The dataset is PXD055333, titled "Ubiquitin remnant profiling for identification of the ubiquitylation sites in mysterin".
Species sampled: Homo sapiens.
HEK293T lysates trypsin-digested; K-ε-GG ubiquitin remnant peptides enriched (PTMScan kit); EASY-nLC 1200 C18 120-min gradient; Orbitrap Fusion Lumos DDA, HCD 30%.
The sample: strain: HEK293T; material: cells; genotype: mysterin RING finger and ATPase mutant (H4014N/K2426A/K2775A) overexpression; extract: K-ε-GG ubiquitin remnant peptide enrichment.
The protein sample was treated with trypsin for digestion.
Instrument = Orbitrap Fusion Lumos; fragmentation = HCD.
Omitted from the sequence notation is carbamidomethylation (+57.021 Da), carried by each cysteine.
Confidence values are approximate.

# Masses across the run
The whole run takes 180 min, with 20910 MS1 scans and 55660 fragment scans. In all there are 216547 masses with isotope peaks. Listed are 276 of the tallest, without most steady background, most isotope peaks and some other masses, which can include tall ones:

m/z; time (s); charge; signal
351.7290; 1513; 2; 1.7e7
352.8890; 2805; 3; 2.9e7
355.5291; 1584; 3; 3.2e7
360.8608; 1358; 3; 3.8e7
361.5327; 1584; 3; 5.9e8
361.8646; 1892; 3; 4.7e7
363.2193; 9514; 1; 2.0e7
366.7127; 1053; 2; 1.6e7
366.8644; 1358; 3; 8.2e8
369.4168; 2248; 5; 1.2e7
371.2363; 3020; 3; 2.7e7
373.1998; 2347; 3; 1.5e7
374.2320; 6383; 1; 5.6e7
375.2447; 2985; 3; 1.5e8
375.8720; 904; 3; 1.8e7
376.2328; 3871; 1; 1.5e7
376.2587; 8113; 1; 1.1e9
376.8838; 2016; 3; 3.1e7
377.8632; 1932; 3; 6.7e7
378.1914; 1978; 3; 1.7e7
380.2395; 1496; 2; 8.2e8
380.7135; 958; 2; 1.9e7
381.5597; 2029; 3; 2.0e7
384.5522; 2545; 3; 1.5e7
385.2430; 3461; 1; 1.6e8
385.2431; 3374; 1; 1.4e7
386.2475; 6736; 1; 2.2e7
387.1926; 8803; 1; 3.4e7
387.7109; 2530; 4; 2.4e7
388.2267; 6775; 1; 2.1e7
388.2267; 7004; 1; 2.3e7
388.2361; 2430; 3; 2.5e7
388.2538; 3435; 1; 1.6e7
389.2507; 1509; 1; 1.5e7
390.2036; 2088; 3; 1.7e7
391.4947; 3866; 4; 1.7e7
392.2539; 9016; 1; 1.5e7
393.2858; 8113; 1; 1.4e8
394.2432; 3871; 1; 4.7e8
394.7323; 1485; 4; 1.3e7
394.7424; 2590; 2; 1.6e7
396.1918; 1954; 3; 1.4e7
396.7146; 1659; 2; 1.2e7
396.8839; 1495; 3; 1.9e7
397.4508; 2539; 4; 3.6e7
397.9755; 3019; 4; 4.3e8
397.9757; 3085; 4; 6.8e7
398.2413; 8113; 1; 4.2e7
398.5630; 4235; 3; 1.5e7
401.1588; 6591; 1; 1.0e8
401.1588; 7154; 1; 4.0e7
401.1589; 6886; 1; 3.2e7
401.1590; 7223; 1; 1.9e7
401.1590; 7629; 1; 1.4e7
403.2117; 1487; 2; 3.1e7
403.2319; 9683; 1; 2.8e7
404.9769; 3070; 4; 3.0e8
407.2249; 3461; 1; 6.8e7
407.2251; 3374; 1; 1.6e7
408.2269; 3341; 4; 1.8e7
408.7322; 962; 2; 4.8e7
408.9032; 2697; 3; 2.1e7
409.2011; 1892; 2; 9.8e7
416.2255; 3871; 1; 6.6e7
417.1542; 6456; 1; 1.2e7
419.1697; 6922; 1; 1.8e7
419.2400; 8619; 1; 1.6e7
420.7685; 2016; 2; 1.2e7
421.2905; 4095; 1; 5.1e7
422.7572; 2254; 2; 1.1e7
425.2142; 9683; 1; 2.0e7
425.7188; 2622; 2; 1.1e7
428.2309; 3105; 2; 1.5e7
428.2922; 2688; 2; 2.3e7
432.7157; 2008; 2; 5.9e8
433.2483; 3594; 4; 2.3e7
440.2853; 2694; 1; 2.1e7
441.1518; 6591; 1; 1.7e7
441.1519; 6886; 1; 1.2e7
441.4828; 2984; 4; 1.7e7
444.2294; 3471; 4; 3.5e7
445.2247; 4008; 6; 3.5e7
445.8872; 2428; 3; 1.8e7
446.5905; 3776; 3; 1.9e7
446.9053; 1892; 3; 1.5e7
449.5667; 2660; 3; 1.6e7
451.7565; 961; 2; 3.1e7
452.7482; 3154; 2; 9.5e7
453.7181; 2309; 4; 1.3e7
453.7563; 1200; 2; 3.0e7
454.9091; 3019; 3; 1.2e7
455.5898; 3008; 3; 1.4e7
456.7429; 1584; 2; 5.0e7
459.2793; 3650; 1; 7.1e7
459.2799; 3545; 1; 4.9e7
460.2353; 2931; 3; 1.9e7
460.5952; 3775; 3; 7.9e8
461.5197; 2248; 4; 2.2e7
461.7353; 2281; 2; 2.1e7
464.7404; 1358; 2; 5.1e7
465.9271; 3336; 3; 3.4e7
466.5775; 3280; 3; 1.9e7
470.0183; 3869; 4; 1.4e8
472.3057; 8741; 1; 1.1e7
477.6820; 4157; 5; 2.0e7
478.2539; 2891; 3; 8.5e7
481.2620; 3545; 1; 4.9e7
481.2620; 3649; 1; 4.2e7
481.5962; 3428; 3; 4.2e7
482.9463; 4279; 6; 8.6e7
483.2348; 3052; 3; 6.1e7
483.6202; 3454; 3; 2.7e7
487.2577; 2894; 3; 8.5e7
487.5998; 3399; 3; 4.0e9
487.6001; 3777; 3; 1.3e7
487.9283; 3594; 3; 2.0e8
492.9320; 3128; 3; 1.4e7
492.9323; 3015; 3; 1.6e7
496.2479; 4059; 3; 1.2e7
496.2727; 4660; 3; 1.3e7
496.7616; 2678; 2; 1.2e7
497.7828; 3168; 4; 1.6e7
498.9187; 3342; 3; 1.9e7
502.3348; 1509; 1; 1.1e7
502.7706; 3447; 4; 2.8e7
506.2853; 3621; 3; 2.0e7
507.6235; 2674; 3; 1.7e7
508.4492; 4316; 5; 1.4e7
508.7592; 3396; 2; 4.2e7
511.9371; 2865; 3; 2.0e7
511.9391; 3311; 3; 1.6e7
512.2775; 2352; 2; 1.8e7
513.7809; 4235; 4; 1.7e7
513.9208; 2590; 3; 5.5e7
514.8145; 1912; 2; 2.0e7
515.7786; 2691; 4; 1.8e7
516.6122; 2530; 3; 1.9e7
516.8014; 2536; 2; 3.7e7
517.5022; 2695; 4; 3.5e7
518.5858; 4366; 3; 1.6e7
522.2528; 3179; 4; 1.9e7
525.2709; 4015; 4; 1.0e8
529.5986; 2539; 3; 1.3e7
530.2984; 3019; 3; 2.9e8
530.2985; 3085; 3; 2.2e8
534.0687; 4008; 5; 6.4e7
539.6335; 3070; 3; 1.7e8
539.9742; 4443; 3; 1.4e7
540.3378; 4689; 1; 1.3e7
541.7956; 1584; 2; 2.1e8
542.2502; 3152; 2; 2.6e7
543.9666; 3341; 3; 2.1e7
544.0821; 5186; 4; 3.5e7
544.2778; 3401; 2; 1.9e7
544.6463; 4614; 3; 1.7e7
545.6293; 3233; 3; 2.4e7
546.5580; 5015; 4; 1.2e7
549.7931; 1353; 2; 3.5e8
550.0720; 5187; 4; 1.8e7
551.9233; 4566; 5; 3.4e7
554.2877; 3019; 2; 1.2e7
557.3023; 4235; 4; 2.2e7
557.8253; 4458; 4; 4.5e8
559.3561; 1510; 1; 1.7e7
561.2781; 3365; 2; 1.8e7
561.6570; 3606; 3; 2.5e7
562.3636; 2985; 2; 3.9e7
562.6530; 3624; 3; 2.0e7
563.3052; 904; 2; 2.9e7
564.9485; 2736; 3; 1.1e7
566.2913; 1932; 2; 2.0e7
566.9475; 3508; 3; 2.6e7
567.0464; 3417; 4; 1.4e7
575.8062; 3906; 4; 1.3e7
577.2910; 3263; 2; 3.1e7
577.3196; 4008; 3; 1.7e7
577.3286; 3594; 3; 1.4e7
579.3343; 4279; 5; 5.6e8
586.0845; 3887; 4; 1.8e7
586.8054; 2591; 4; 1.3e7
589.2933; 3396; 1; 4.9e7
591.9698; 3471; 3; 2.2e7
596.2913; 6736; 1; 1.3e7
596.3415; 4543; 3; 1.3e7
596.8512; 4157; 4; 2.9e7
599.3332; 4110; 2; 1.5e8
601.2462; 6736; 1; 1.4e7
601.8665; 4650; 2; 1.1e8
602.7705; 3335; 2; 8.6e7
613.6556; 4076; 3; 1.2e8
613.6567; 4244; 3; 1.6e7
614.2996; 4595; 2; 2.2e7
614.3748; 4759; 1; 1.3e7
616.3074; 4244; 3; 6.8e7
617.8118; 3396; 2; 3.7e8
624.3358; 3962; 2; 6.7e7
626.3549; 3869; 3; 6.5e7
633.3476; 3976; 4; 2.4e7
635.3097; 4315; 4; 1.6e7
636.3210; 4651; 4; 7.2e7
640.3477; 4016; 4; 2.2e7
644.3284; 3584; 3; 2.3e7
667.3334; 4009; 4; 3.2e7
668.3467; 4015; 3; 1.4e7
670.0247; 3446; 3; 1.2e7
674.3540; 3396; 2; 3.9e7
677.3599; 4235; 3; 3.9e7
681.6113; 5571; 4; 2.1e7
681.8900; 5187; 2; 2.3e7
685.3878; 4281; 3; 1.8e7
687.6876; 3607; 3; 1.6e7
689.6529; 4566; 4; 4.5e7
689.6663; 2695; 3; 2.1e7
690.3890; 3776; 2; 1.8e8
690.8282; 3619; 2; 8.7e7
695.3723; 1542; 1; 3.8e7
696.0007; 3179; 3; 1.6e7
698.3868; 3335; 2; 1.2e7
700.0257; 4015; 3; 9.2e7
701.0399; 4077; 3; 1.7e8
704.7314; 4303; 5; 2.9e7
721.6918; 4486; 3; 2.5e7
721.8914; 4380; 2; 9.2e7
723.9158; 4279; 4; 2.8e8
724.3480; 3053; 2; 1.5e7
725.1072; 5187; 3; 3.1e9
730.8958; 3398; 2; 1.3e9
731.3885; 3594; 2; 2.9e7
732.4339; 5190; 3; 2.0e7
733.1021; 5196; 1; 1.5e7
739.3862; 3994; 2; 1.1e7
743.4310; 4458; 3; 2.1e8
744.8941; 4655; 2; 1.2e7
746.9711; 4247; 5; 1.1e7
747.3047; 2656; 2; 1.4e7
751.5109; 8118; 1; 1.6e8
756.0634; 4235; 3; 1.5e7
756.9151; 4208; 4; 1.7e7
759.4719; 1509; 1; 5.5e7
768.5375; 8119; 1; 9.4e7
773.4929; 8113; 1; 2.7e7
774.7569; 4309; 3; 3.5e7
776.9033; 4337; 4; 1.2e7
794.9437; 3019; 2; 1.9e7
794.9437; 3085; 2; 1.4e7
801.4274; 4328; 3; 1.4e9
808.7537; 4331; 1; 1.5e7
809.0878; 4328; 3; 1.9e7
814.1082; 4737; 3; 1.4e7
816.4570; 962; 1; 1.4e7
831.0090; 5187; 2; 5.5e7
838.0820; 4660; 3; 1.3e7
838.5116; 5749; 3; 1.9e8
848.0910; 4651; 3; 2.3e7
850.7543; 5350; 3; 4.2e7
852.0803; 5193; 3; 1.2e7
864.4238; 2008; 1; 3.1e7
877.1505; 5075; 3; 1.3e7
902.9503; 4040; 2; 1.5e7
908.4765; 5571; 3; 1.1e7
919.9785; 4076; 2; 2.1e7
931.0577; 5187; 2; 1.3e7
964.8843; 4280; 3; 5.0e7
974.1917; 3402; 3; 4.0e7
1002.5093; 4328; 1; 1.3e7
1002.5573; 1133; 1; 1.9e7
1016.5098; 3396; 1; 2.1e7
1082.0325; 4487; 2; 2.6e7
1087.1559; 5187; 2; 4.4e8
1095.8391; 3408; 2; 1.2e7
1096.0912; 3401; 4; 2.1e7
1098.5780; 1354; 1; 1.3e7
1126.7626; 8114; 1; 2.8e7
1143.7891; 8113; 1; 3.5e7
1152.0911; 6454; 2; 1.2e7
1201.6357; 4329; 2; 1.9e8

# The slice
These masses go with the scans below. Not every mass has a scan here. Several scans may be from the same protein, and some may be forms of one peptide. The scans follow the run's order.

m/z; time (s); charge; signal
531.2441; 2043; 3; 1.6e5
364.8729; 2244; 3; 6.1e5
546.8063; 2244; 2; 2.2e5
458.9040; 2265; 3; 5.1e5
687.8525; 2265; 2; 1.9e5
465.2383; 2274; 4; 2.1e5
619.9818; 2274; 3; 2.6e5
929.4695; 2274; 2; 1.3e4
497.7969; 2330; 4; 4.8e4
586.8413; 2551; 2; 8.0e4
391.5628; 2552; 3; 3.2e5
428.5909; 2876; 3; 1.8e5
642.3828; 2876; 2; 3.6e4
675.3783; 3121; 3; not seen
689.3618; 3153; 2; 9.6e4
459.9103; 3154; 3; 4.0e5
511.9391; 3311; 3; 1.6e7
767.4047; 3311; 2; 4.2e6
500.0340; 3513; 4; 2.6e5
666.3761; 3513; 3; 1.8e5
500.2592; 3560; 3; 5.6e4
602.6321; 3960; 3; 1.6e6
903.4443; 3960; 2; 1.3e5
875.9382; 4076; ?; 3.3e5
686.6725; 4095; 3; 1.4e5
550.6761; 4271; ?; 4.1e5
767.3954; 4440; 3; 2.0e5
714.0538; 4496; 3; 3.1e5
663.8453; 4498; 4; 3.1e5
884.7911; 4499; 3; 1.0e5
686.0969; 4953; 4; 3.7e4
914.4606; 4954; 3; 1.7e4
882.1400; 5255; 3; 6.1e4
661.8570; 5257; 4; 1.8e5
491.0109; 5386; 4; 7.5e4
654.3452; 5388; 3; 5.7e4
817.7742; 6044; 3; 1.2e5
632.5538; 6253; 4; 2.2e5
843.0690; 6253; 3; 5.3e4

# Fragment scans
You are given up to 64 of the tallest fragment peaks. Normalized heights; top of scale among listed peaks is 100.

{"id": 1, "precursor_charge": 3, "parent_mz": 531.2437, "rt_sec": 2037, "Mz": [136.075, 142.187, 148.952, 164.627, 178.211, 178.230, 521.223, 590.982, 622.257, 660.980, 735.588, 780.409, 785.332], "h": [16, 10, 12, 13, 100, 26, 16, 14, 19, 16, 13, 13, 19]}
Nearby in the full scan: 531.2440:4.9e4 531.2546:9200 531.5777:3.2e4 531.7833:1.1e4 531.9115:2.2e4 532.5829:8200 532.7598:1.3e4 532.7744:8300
Possible sequences:
1) K[GG]DSKYAYTGECR (possible, 50%)
2) KDSK[GG]YAYTGECR (possible, 40%)
Source protein: DNA-directed RNA polymerase II subunit RPB2 (POLR2B, P30876)
Peak labels, assuming the first:
136.08  immonium Y
521.22  y4
622.26  y5
785.33  y6

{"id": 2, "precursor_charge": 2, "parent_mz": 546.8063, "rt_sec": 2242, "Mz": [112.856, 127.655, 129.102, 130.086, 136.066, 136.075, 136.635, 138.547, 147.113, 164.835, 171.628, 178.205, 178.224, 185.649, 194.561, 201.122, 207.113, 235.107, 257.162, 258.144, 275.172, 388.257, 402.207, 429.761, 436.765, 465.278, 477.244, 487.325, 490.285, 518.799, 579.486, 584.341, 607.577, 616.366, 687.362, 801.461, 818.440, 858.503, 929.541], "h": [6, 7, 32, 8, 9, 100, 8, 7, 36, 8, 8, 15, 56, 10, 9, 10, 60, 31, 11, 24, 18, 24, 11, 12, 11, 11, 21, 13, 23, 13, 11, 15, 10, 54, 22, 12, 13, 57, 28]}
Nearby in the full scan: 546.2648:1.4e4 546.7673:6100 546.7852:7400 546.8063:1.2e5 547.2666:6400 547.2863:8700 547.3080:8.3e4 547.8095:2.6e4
Possible sequences:
1) YAK[GG]EVLQK (confident, 99%)
Source protein: DNA-directed RNA polymerase II subunit RPB2 (POLR2B, P30876)
Peak labels:
129.10  y1-H2O
130.09  y1-NH3
136.08  immonium Y
147.11  y1
207.11  a2
235.11  b2
257.16  y2-H2O
258.14  y2-NH3
275.17  y2
388.26  y3
429.76  y6²⁺
465.28  y7²⁺
477.24  b3
487.33  y4
584.34  int K[GG]EVL
616.37  y5
818.44  b6
858.50  y6
929.54  y7

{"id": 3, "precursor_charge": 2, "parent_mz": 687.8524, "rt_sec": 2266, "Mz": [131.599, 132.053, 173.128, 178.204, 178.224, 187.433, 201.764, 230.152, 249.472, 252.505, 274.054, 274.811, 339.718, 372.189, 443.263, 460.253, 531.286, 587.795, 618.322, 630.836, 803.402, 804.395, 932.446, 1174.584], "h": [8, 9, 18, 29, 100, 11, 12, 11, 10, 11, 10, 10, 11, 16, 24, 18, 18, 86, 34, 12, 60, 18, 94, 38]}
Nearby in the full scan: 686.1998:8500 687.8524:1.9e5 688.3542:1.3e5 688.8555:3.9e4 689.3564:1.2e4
Possible sequences:
1) SIK[GG]ENASAGVER (confident, 99%)
Source protein: Ras-related protein Rab-13 (RAB13, P51153)
Peak labels:
173.13  a2
372.19  int K[GG]E
443.26  b3
460.25  y4
531.29  y5
587.80  y10²⁺
618.32  y6
803.40  y8
932.45  y9
1174.58  y10

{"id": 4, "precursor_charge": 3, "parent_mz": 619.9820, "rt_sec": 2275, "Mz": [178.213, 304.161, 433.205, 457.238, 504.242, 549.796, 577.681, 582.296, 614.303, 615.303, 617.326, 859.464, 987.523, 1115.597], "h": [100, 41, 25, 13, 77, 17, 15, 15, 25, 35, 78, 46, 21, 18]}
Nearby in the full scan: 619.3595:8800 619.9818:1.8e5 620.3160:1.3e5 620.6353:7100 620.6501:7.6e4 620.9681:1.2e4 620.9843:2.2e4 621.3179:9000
Possible sequences:
1) KEEEVQQQK[GG]LAEER (confident, 99%)
Source protein: FAS-associated factor 2 (FAF2, Q96CS3)
Peak labels:
304.16  y2
433.21  y3
504.24  y4
614.30  prec-NH3³⁺
615.30  b5
617.33  y5
859.46  y6
987.52  y7

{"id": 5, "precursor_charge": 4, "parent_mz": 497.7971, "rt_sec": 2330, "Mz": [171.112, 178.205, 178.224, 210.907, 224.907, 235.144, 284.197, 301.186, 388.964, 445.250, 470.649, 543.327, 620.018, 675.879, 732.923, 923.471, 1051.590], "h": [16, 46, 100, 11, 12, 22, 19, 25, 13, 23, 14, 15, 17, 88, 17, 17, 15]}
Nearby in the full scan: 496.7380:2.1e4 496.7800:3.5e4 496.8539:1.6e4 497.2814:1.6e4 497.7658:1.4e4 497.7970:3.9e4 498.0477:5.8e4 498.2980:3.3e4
Possible sequences: not identified

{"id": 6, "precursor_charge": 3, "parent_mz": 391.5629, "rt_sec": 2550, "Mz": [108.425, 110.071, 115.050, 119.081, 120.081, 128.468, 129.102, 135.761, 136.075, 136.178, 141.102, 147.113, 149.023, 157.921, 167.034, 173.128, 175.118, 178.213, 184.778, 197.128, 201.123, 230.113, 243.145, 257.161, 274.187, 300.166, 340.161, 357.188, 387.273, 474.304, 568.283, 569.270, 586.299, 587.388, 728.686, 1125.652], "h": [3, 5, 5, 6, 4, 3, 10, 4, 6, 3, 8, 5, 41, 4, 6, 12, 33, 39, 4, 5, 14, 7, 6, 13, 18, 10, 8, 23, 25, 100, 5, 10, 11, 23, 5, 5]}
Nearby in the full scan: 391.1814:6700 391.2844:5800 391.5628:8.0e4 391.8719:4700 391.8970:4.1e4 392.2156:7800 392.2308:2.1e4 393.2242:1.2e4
Possible sequences:
1) NK[GG]TQISLVR (confident, 99%)
Source protein: DNA-directed RNA polymerase II subunit RPB2 (POLR2B, P30876)
Peak labels:
173.13  int IS-CO
175.12  y1
201.12  int IS
230.11  int TQ
257.16  y2-NH3
274.19  y2
340.16  b2-NH3
357.19  b2
387.27  y3
474.30  y4
568.28  b4-H2O
569.27  b4-NH3
586.30  b4
587.39  y5

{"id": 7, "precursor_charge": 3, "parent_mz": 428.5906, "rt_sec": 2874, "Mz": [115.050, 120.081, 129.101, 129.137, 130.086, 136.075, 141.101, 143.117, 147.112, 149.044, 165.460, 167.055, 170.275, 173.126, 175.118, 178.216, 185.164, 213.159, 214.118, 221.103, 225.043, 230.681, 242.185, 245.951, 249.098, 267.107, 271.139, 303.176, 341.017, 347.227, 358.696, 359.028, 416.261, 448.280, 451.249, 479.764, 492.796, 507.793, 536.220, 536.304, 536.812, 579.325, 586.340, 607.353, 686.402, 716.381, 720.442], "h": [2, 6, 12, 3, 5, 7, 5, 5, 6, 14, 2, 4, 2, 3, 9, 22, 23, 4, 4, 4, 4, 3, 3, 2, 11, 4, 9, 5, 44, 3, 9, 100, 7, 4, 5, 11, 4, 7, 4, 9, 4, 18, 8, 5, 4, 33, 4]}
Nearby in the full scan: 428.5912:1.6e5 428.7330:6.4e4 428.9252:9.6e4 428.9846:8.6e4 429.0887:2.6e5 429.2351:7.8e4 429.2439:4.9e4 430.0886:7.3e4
Possible sequences:
1) LVLK[GG]HYLQR (confident, 99%)
Source protein: RUS family member 1 (RUSF1, Q96GQ5)
Peak labels:
136.08  immonium Y
175.12  y1
185.16  a2
213.16  b2
303.18  y2
358.70  y5²⁺
416.26  y3
479.76  y6²⁺
536.30  y7²⁺
579.33  y4
716.38  y5

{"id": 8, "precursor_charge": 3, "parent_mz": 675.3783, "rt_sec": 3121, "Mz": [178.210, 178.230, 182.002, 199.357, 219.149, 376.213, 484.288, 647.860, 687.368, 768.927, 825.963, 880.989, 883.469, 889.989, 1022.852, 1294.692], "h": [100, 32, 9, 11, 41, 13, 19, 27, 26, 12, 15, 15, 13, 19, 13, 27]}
Possible sequences:
1) FVQLK[GG]PGEKPVPVDQTK (probable, 90%)
Source protein: Mediator of RNA polymerase II transcription subunit 6 (MED6, O75586)
Peak labels:
219.15  a2
376.21  y3
484.29  int QLK[GG]
647.86  y12²⁺
687.37  y6
768.93  y13²⁺
880.99  y15-NH3²⁺
1294.69  y12

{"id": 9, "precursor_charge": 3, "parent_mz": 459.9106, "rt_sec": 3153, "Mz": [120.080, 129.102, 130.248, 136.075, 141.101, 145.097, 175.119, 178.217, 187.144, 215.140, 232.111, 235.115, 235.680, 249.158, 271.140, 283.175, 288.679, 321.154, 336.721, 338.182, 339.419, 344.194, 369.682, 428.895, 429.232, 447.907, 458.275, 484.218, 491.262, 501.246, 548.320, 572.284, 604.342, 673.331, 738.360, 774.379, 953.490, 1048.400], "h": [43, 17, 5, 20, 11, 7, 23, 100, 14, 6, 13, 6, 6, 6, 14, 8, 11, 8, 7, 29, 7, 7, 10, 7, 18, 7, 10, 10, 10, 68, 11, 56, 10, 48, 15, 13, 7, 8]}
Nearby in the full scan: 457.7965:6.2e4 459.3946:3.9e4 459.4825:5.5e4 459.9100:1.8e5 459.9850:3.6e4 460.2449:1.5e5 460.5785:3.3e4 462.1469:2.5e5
Possible sequences:
1) FK[GG]TITTAYYR (confident, 99%)
Source protein: Ras-related protein Rab-13 (RAB13, P51153)
Peak labels:
120.08  immonium F
136.08  immonium Y
175.12  y1
187.14  int TI-CO
215.14  int TI
321.15  y2-NH3
338.18  y2
344.19  b5-H2O²⁺
484.22  y3-NH3
491.26  b3
501.25  y3
572.28  y4
604.34  b4
673.33  y5
774.38  y6

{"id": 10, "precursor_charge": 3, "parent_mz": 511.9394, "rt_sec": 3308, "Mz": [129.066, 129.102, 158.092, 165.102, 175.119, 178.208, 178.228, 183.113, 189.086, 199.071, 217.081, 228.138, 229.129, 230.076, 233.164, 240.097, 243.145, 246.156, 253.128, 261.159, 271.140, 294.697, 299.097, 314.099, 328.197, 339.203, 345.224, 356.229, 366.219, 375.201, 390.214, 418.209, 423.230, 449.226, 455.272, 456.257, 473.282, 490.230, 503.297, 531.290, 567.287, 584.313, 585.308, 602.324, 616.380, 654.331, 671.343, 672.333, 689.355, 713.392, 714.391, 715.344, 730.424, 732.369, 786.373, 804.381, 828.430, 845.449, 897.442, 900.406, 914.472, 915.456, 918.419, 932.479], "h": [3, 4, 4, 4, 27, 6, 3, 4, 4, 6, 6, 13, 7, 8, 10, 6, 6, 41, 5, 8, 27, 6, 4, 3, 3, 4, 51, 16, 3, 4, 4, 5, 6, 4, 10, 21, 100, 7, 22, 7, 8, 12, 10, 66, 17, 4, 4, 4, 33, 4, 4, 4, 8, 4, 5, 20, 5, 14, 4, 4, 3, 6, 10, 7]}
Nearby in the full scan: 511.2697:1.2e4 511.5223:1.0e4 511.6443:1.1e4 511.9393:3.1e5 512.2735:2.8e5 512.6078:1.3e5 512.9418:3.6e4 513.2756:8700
Possible sequences:
1) LK[GG]FLNDSEQVAR (confident, 98%)
Source protein: Transmembrane and ubiquitin-like domain-containing protein 1 (TMUB1, Q9BVT8)
Peak labels:
158.09  y1-NH3
175.12  y1
189.09  int SE-CO
199.07  int SE-H2O
217.08  int SE
229.13  y2-NH3
230.08  int ND
233.16  int FL-CO
243.15  b3-H2O²⁺
246.16  y2
261.16  int FL
328.20  y3-NH3
339.20  b2-NH3
345.22  y3
356.23  b2
375.20  int FLN
390.21  int K[GG]F
423.23  b6²⁺
455.27  y4-H2O
456.26  y4-NH3
473.28  y4
490.23  int FLND
503.30  b3
584.31  y5-H2O
602.32  y5
616.38  b4
671.34  y6-H2O
672.33  y6-NH3
689.36  y6
713.39  b5-NH3
730.42  b5
786.37  y7-H2O
804.38  y7
828.43  b6-NH3
845.45  b6
914.47  b7-H2O
915.46  b7-NH3
918.42  y8
932.48  b7

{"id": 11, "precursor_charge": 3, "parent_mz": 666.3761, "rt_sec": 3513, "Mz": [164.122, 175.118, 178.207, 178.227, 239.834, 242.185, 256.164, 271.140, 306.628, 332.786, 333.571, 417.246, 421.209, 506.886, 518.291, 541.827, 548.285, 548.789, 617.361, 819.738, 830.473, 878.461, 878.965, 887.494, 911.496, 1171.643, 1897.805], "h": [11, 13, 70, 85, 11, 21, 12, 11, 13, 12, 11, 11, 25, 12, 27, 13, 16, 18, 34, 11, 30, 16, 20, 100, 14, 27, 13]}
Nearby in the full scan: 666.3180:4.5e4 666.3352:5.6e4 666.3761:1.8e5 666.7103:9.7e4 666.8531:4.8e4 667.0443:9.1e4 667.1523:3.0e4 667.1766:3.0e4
Possible sequences:
1) IKVN[Deamidated]GK[GG]AGNLGGGVVTIER (probable, 90%)
Source protein: Large ribosomal subunit protein eL22 (RPL22, P35268)
Peak labels:
175.12  y1
242.19  b2
256.16  int GVV
271.14  int GGGV
417.25  y3
518.29  y4
617.36  y5
830.47  y8
878.46  y17²⁺
878.97  y17²⁺ iso1
887.49  y9
1171.64  y12

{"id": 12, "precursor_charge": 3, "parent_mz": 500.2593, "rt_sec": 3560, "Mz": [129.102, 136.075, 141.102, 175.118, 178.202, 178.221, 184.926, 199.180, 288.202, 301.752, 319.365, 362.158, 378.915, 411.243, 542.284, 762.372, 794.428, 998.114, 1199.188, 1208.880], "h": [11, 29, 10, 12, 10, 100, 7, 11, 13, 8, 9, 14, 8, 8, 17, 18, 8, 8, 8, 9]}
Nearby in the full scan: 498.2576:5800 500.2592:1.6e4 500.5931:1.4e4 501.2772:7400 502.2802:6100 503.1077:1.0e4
Possible sequences:
1) K[GG]AYFLGYMVHR (confident, 99%)
Source protein: DNA-directed RNA polymerase II subunit RPB2 (POLR2B, P30876)
Peak labels:
136.08  immonium Y
175.12  y1
411.24  y3
542.28  y4
762.37  y6
794.43  b6

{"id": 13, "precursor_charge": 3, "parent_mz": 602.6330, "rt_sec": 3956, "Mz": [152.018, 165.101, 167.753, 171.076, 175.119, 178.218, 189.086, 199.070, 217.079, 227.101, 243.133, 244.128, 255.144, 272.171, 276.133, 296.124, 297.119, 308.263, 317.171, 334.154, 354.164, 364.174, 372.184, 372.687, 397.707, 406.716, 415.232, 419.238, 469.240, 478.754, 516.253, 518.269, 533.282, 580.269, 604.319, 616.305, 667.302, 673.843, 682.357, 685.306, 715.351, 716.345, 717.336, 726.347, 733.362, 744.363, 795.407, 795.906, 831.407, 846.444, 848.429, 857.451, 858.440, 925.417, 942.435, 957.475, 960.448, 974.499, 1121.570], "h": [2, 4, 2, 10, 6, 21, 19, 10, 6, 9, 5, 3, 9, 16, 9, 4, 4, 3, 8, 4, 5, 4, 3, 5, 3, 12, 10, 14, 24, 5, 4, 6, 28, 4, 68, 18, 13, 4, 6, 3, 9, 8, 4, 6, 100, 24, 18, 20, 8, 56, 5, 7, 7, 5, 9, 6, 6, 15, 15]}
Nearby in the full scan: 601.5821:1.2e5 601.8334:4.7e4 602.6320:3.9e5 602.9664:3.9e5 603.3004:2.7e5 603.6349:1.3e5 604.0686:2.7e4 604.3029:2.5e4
Possible sequences:
1) ESPEK[GG]FQIEANFPR (confident, 99%)
Source protein: FAS-associated factor 2 (FAF2, Q96CS3)
Peak labels:
175.12  y1
189.09  a2
199.07  b2-H2O
217.08  b2
227.10  int PE
243.13  int IE
255.14  y2-NH3
272.17  y2
276.13  int FQ
296.12  b3-H2O
334.15  b5-H2O²⁺
372.18  int EK[GG]
419.24  y3
469.24  int PEK[GG]
478.75  y8-H2O²⁺
516.25  y4-NH3
518.27  int K[GG]FQ
533.28  y4
604.32  y5
616.31  int PEK[GG]F
667.30  b5-H2O
673.84  y10-NH3²⁺
682.36  y10²⁺
715.35  y6-H2O
733.36  y6
744.36  int PEK[GG]FQ
795.41  y12²⁺
795.91  y12²⁺ iso1
846.44  y7
857.45  int PEK[GG]FQI
942.44  b7-H2O
957.48  y8-NH3
960.45  b7
974.50  y8
1121.57  y9

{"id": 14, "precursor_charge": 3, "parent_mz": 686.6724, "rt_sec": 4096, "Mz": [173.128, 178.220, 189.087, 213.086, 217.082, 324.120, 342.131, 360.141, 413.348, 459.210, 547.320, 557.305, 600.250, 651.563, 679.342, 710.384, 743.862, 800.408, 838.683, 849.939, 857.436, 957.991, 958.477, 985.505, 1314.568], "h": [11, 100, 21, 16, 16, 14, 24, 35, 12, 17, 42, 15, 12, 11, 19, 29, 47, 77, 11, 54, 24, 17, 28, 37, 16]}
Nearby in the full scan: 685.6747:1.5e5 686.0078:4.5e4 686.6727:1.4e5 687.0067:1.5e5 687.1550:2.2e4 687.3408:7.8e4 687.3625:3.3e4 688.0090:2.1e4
Possible sequences:
1) [Acetyl]-TSEVIEDEKQFYSK[GG]AK (likely, 80%)
2) [Acetyl]-TSEVIEDEKQFYSKAK[GG] (unlikely, 20%)
Source protein: N-terminal Xaa-Pro-Lys N-methyltransferase 1 (NTMT1, Q9BV86)
Peak labels, assuming the first:
189.09  int SE-CO
213.09  b2-H2O
217.08  int SE
342.13  b3-H2O
360.14  b3
459.21  b4
547.32  y4
557.31  y8²⁺
679.34  y10²⁺
710.38  y5
743.86  y11²⁺
800.41  y12²⁺
849.94  y13²⁺
985.51  y7

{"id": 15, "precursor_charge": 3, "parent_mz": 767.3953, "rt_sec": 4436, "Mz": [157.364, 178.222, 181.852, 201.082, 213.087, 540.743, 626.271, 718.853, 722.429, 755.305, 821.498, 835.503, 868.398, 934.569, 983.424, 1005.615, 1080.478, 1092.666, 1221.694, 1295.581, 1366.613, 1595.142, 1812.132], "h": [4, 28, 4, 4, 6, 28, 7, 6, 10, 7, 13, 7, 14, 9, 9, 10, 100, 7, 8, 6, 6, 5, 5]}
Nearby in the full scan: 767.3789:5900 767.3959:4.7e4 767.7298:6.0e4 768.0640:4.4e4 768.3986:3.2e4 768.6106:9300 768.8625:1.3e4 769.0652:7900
Possible sequences:
1) VPSPK[GG]VVLASQPDLECGFSR (probable, 90%)
Source protein: Cleavage and polyadenylation specificity factor subunit 2 (CPSF2, Q9P2I0)
Peak labels:
213.09  int PD
540.74  y9²⁺
626.27  y5
722.43  b6
755.31  y6
821.50  b7
868.40  y7
934.57  b8
983.42  y8
1005.62  b9
1080.48  y9
1295.58  y11
1366.61  y12

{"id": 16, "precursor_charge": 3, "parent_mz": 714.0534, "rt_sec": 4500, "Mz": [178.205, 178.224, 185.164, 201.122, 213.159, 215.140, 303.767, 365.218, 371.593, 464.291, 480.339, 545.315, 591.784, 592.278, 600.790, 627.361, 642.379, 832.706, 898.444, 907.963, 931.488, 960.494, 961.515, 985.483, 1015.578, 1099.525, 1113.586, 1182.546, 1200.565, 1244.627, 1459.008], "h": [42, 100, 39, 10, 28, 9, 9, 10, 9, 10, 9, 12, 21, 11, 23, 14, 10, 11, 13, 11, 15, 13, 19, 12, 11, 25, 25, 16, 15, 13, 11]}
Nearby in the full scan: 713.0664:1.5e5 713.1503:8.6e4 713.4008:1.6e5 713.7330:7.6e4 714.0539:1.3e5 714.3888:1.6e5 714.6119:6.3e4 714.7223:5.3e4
Possible sequences:
1) VLIAQEK[GG]MATNTVYVFAK (probable, 90%)
Source protein: DNA-directed RNA polymerase II subunit RPB2 (POLR2B, P30876)
Peak labels:
185.16  a2
201.12  y2-NH3
213.16  b2
365.22  y3
464.29  y4
627.36  y5
907.96  y15²⁺
1113.59  y10
1244.63  y11

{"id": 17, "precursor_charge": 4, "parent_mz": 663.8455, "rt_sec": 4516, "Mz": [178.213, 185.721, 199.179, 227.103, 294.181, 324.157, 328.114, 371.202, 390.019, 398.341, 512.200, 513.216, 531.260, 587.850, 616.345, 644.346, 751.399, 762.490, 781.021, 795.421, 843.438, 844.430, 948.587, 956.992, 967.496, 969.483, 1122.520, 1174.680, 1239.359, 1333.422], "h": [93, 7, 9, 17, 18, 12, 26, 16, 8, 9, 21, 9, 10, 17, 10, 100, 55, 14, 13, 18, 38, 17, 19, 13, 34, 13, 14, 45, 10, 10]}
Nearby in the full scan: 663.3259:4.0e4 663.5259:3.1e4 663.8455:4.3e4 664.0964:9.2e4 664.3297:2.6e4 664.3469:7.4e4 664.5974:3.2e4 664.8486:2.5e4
Possible sequences:
1) KLECLPPEPSPDDPESVK[GG]IIFK (probable, 90%)
Source protein: FAS-associated factor 2 (FAF2, Q96CS3)
Peak labels:
227.10  int PE
294.18  y2
324.16  int PPE
328.11  int PDD
371.20  b6²⁺
512.20  int PSPDD
531.26  b4
587.85  y9²⁺
616.35  a5
644.35  b5
751.40  y12²⁺
762.49  y5
843.44  y14²⁺
948.59  y7
967.50  b8
1174.68  y9

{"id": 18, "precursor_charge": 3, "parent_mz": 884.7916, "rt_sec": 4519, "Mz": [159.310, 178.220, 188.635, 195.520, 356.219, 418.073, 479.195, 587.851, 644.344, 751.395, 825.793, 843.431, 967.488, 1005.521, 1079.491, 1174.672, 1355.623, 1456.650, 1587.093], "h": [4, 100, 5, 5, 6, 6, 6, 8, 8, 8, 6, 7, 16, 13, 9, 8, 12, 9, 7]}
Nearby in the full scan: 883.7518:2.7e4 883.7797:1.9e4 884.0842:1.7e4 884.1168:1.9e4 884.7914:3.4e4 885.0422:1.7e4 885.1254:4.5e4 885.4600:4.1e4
Same neutral mass as scan 17, at another charge and at about the same time. Recurring here: that scan's b5, b8, y9, y9²⁺, y12²⁺ and y14²⁺.
Possible sequences:
1) KLECLPPEPSPDDPESVK[GG]IIFK (possible, 55%)
Source protein: FAS-associated factor 2 (FAF2, Q96CS3), if the peptide is right
Peak labels:
587.85  y9²⁺
644.34  b5
751.40  y12²⁺
843.43  y14²⁺
967.49  b8
1174.67  y9

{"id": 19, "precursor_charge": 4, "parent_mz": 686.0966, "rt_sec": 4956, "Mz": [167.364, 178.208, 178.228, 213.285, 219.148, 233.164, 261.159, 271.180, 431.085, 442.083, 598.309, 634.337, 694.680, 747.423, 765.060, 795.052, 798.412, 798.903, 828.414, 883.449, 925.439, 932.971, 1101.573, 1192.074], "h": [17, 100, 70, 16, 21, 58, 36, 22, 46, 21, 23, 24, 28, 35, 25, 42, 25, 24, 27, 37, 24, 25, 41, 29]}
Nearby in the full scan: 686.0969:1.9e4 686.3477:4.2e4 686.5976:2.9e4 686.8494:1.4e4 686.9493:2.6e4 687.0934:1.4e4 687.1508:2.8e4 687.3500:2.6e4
Possible sequences:
1) IFVNGCWVGIHK[GG]DPEQLMNTLR (probable, 90%)
Source protein: DNA-directed RNA polymerase II subunit RPB2 (POLR2B, P30876)
Peak labels:
233.16  a2
261.16  b2
271.18  y2-NH3
634.34  y5
747.42  y6
798.41  y12²⁺
883.45  y14²⁺
925.44  b15-NH3²⁺
932.97  y15²⁺
1101.57  y9

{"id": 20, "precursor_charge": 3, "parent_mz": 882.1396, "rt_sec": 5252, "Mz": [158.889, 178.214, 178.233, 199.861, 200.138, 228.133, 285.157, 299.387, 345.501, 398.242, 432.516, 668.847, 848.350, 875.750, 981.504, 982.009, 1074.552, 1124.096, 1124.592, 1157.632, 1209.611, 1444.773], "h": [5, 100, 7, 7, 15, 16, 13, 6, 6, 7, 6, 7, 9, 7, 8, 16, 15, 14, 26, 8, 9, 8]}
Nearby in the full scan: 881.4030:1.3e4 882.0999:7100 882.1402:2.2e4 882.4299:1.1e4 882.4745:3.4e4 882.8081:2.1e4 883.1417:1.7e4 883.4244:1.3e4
Possible sequences:
1) NLGIVSVTSTDISSLYAK[GG]AQHVAR (probable, 90%)
Source protein: tRNA (guanine(27)-N(2))-dimethyltransferase (TRMT1L, Q7Z2T5)
Peak labels:
200.14  a2
228.13  b2
285.16  b3
398.24  b4
981.50  y17²⁺
982.01  y17²⁺ iso1
1074.55  y19²⁺
1124.10  y20²⁺
1124.59  y20²⁺ iso1
1157.63  y9
1444.77  y12

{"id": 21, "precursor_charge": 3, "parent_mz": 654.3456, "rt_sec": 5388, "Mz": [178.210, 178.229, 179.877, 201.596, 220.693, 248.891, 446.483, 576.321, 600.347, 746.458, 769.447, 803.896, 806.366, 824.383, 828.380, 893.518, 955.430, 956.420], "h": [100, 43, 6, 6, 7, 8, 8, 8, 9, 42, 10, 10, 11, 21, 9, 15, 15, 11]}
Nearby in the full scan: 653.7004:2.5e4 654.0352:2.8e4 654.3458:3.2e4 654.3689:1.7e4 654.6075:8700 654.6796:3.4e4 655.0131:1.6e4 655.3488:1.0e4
Possible sequences:
1) ETHEVLDMLFPK[GG]FLK (probable, 85%)
2) ETHEVLDMLFPKFLK[GG] (unlikely, 5%)
Source protein: RUS family member 1 (RUSF1, Q96GQ5)
Peak labels, assuming the first:
600.35  int LFPK[GG]
746.46  y5
806.37  b7-H2O
824.38  b7
893.52  y6
955.43  b8

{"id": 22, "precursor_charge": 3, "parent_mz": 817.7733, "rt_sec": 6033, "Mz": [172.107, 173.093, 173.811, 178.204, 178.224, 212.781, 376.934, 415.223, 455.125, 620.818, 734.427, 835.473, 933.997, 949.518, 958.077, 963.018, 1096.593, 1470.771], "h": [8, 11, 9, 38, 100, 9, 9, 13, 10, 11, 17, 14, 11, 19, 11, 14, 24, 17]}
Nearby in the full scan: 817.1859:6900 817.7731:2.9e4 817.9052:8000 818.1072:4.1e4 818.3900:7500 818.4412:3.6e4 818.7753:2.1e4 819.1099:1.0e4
Possible sequences:
1) TAIELGPLWSSSLFNTGFLK[GG]R (probable, 90%)
Source protein: tRNA (guanine(27)-N(2))-dimethyltransferase (TRMT1L, Q7Z2T5)
Peak labels:
173.09  b2
415.22  b4
734.43  y5
835.47  y6
934.00  y15²⁺
949.52  y7
1096.59  y8
1470.77  y12

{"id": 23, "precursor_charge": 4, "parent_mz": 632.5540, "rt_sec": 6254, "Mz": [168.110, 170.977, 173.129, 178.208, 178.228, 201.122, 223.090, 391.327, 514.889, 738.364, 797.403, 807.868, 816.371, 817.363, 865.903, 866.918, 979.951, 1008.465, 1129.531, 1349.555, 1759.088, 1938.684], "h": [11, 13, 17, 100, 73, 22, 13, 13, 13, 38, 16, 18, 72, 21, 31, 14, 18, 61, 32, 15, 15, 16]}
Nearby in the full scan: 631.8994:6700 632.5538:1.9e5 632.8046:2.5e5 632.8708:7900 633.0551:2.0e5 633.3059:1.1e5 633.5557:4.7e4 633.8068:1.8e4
Possible sequences:
1) VTDPVGDIVSFMHSFEEK[GG]YGR (probable, 90%)
Source protein: FAS-associated factor 2 (FAF2, Q96CS3)
Peak labels:
173.13  a2
201.12  b2
797.40  b8
807.87  y12-NH3²⁺
816.37  y12²⁺
865.90  y13²⁺
979.95  y15²⁺
1008.47  y16²⁺
1129.53  y8

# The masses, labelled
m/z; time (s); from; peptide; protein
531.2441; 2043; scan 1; K[GG]DSKYAYTGECR (site uncertain); POLR2B
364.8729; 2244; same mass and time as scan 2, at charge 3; YAK[GG]EVLQK; POLR2B
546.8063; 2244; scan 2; YAK[GG]EVLQK; POLR2B
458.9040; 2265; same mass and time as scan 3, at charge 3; SIK[GG]ENASAGVER; RAB13
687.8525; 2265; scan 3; SIK[GG]ENASAGVER; RAB13
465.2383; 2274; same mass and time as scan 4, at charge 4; KEEEVQQQK[GG]LAEER; FAF2
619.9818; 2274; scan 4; KEEEVQQQK[GG]LAEER; FAF2
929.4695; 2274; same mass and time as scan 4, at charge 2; KEEEVQQQK[GG]LAEER; FAF2
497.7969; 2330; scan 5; unknown; -
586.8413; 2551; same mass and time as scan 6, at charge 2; NK[GG]TQISLVR; POLR2B
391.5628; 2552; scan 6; NK[GG]TQISLVR; POLR2B
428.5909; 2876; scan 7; LVLK[GG]HYLQR; RUSF1
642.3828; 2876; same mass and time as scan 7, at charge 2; LVLK[GG]HYLQR; RUSF1
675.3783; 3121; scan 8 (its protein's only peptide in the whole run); FVQLK[GG]PGEKPVPVDQTK; MED6 (rests on one peptide)
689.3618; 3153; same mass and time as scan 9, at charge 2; FK[GG]TITTAYYR; RAB13
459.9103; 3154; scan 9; FK[GG]TITTAYYR; RAB13
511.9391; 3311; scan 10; LK[GG]FLNDSEQVAR; TMUB1
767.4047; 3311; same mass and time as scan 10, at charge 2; LK[GG]FLNDSEQVAR; TMUB1
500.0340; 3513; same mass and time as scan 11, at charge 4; IKVN[Deamidated]GK[GG]AGNLGGGVVTIER; RPL22
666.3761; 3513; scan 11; IKVN[Deamidated]GK[GG]AGNLGGGVVTIER; RPL22
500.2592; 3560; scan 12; K[GG]AYFLGYMVHR; POLR2B
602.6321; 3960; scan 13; ESPEK[GG]FQIEANFPR; FAF2
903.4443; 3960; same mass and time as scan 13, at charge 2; ESPEK[GG]FQIEANFPR; FAF2
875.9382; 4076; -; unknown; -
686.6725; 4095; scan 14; [Acetyl]-TSEVIEDEKQFYSK[GG]AK (site uncertain); NTMT1
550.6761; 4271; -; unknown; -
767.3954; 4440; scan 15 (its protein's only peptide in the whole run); VPSPK[GG]VVLASQPDLECGFSR; CPSF2 (rests on one peptide)
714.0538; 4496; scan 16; VLIAQEK[GG]MATNTVYVFAK; POLR2B
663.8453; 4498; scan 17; KLECLPPEPSPDDPESVK[GG]IIFK; FAF2
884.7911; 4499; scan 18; KLECLPPEPSPDDPESVK[GG]IIFK (uncertain); FAF2, if the peptide is right
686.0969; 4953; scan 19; IFVNGCWVGIHK[GG]DPEQLMNTLR; POLR2B
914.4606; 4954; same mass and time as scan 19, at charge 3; IFVNGCWVGIHK[GG]DPEQLMNTLR; POLR2B
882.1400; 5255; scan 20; NLGIVSVTSTDISSLYAK[GG]AQHVAR; TRMT1L
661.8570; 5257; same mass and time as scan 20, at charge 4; NLGIVSVTSTDISSLYAK[GG]AQHVAR; TRMT1L
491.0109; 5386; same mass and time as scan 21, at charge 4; ETHEVLDMLFPK[GG]FLK (site uncertain); RUSF1
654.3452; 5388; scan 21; ETHEVLDMLFPK[GG]FLK (site uncertain); RUSF1
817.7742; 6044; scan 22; TAIELGPLWSSSLFNTGFLK[GG]R; TRMT1L
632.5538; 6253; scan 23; VTDPVGDIVSFMHSFEEK[GG]YGR; FAF2
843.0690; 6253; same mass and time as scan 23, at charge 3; VTDPVGDIVSFMHSFEEK[GG]YGR; FAF2

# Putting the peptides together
- Scans 1, 2, 6, 12, 16 and 19: 6 peptides of DNA-directed RNA polymerase II subunit RPB2 (POLR2B, P30876). These scans cover residues 193-222, 338-345, 361-371, 567-588 and 1142-1150 of its 1174 residues.
- Scans 3 and 9: 2 peptides of Ras-related protein Rab-13 (RAB13, P51153). These scans cover residues 70-79 and 105-116 of its 203 residues.
- Scans 4, 13, 17 and 23: 4 peptides of FAS-associated factor 2 (FAF2, Q96CS3). These scans cover residues 129-149, 321-334, 346-367 and 396-409 of its 445 residues. Scan 18 may belong here too.
- Scans 7 and 21: 2 peptides of RUS family member 1 (RUSF1, Q96GQ5). These scans cover residues 294-302 and 422-436 of its 468 residues.
- Scans 20 and 22: 2 peptides of tRNA (guanine(27)-N(2))-dimethyltransferase (TRMT1L, Q7Z2T5). These scans cover residues 391-414 and 523-543 of its 733 residues.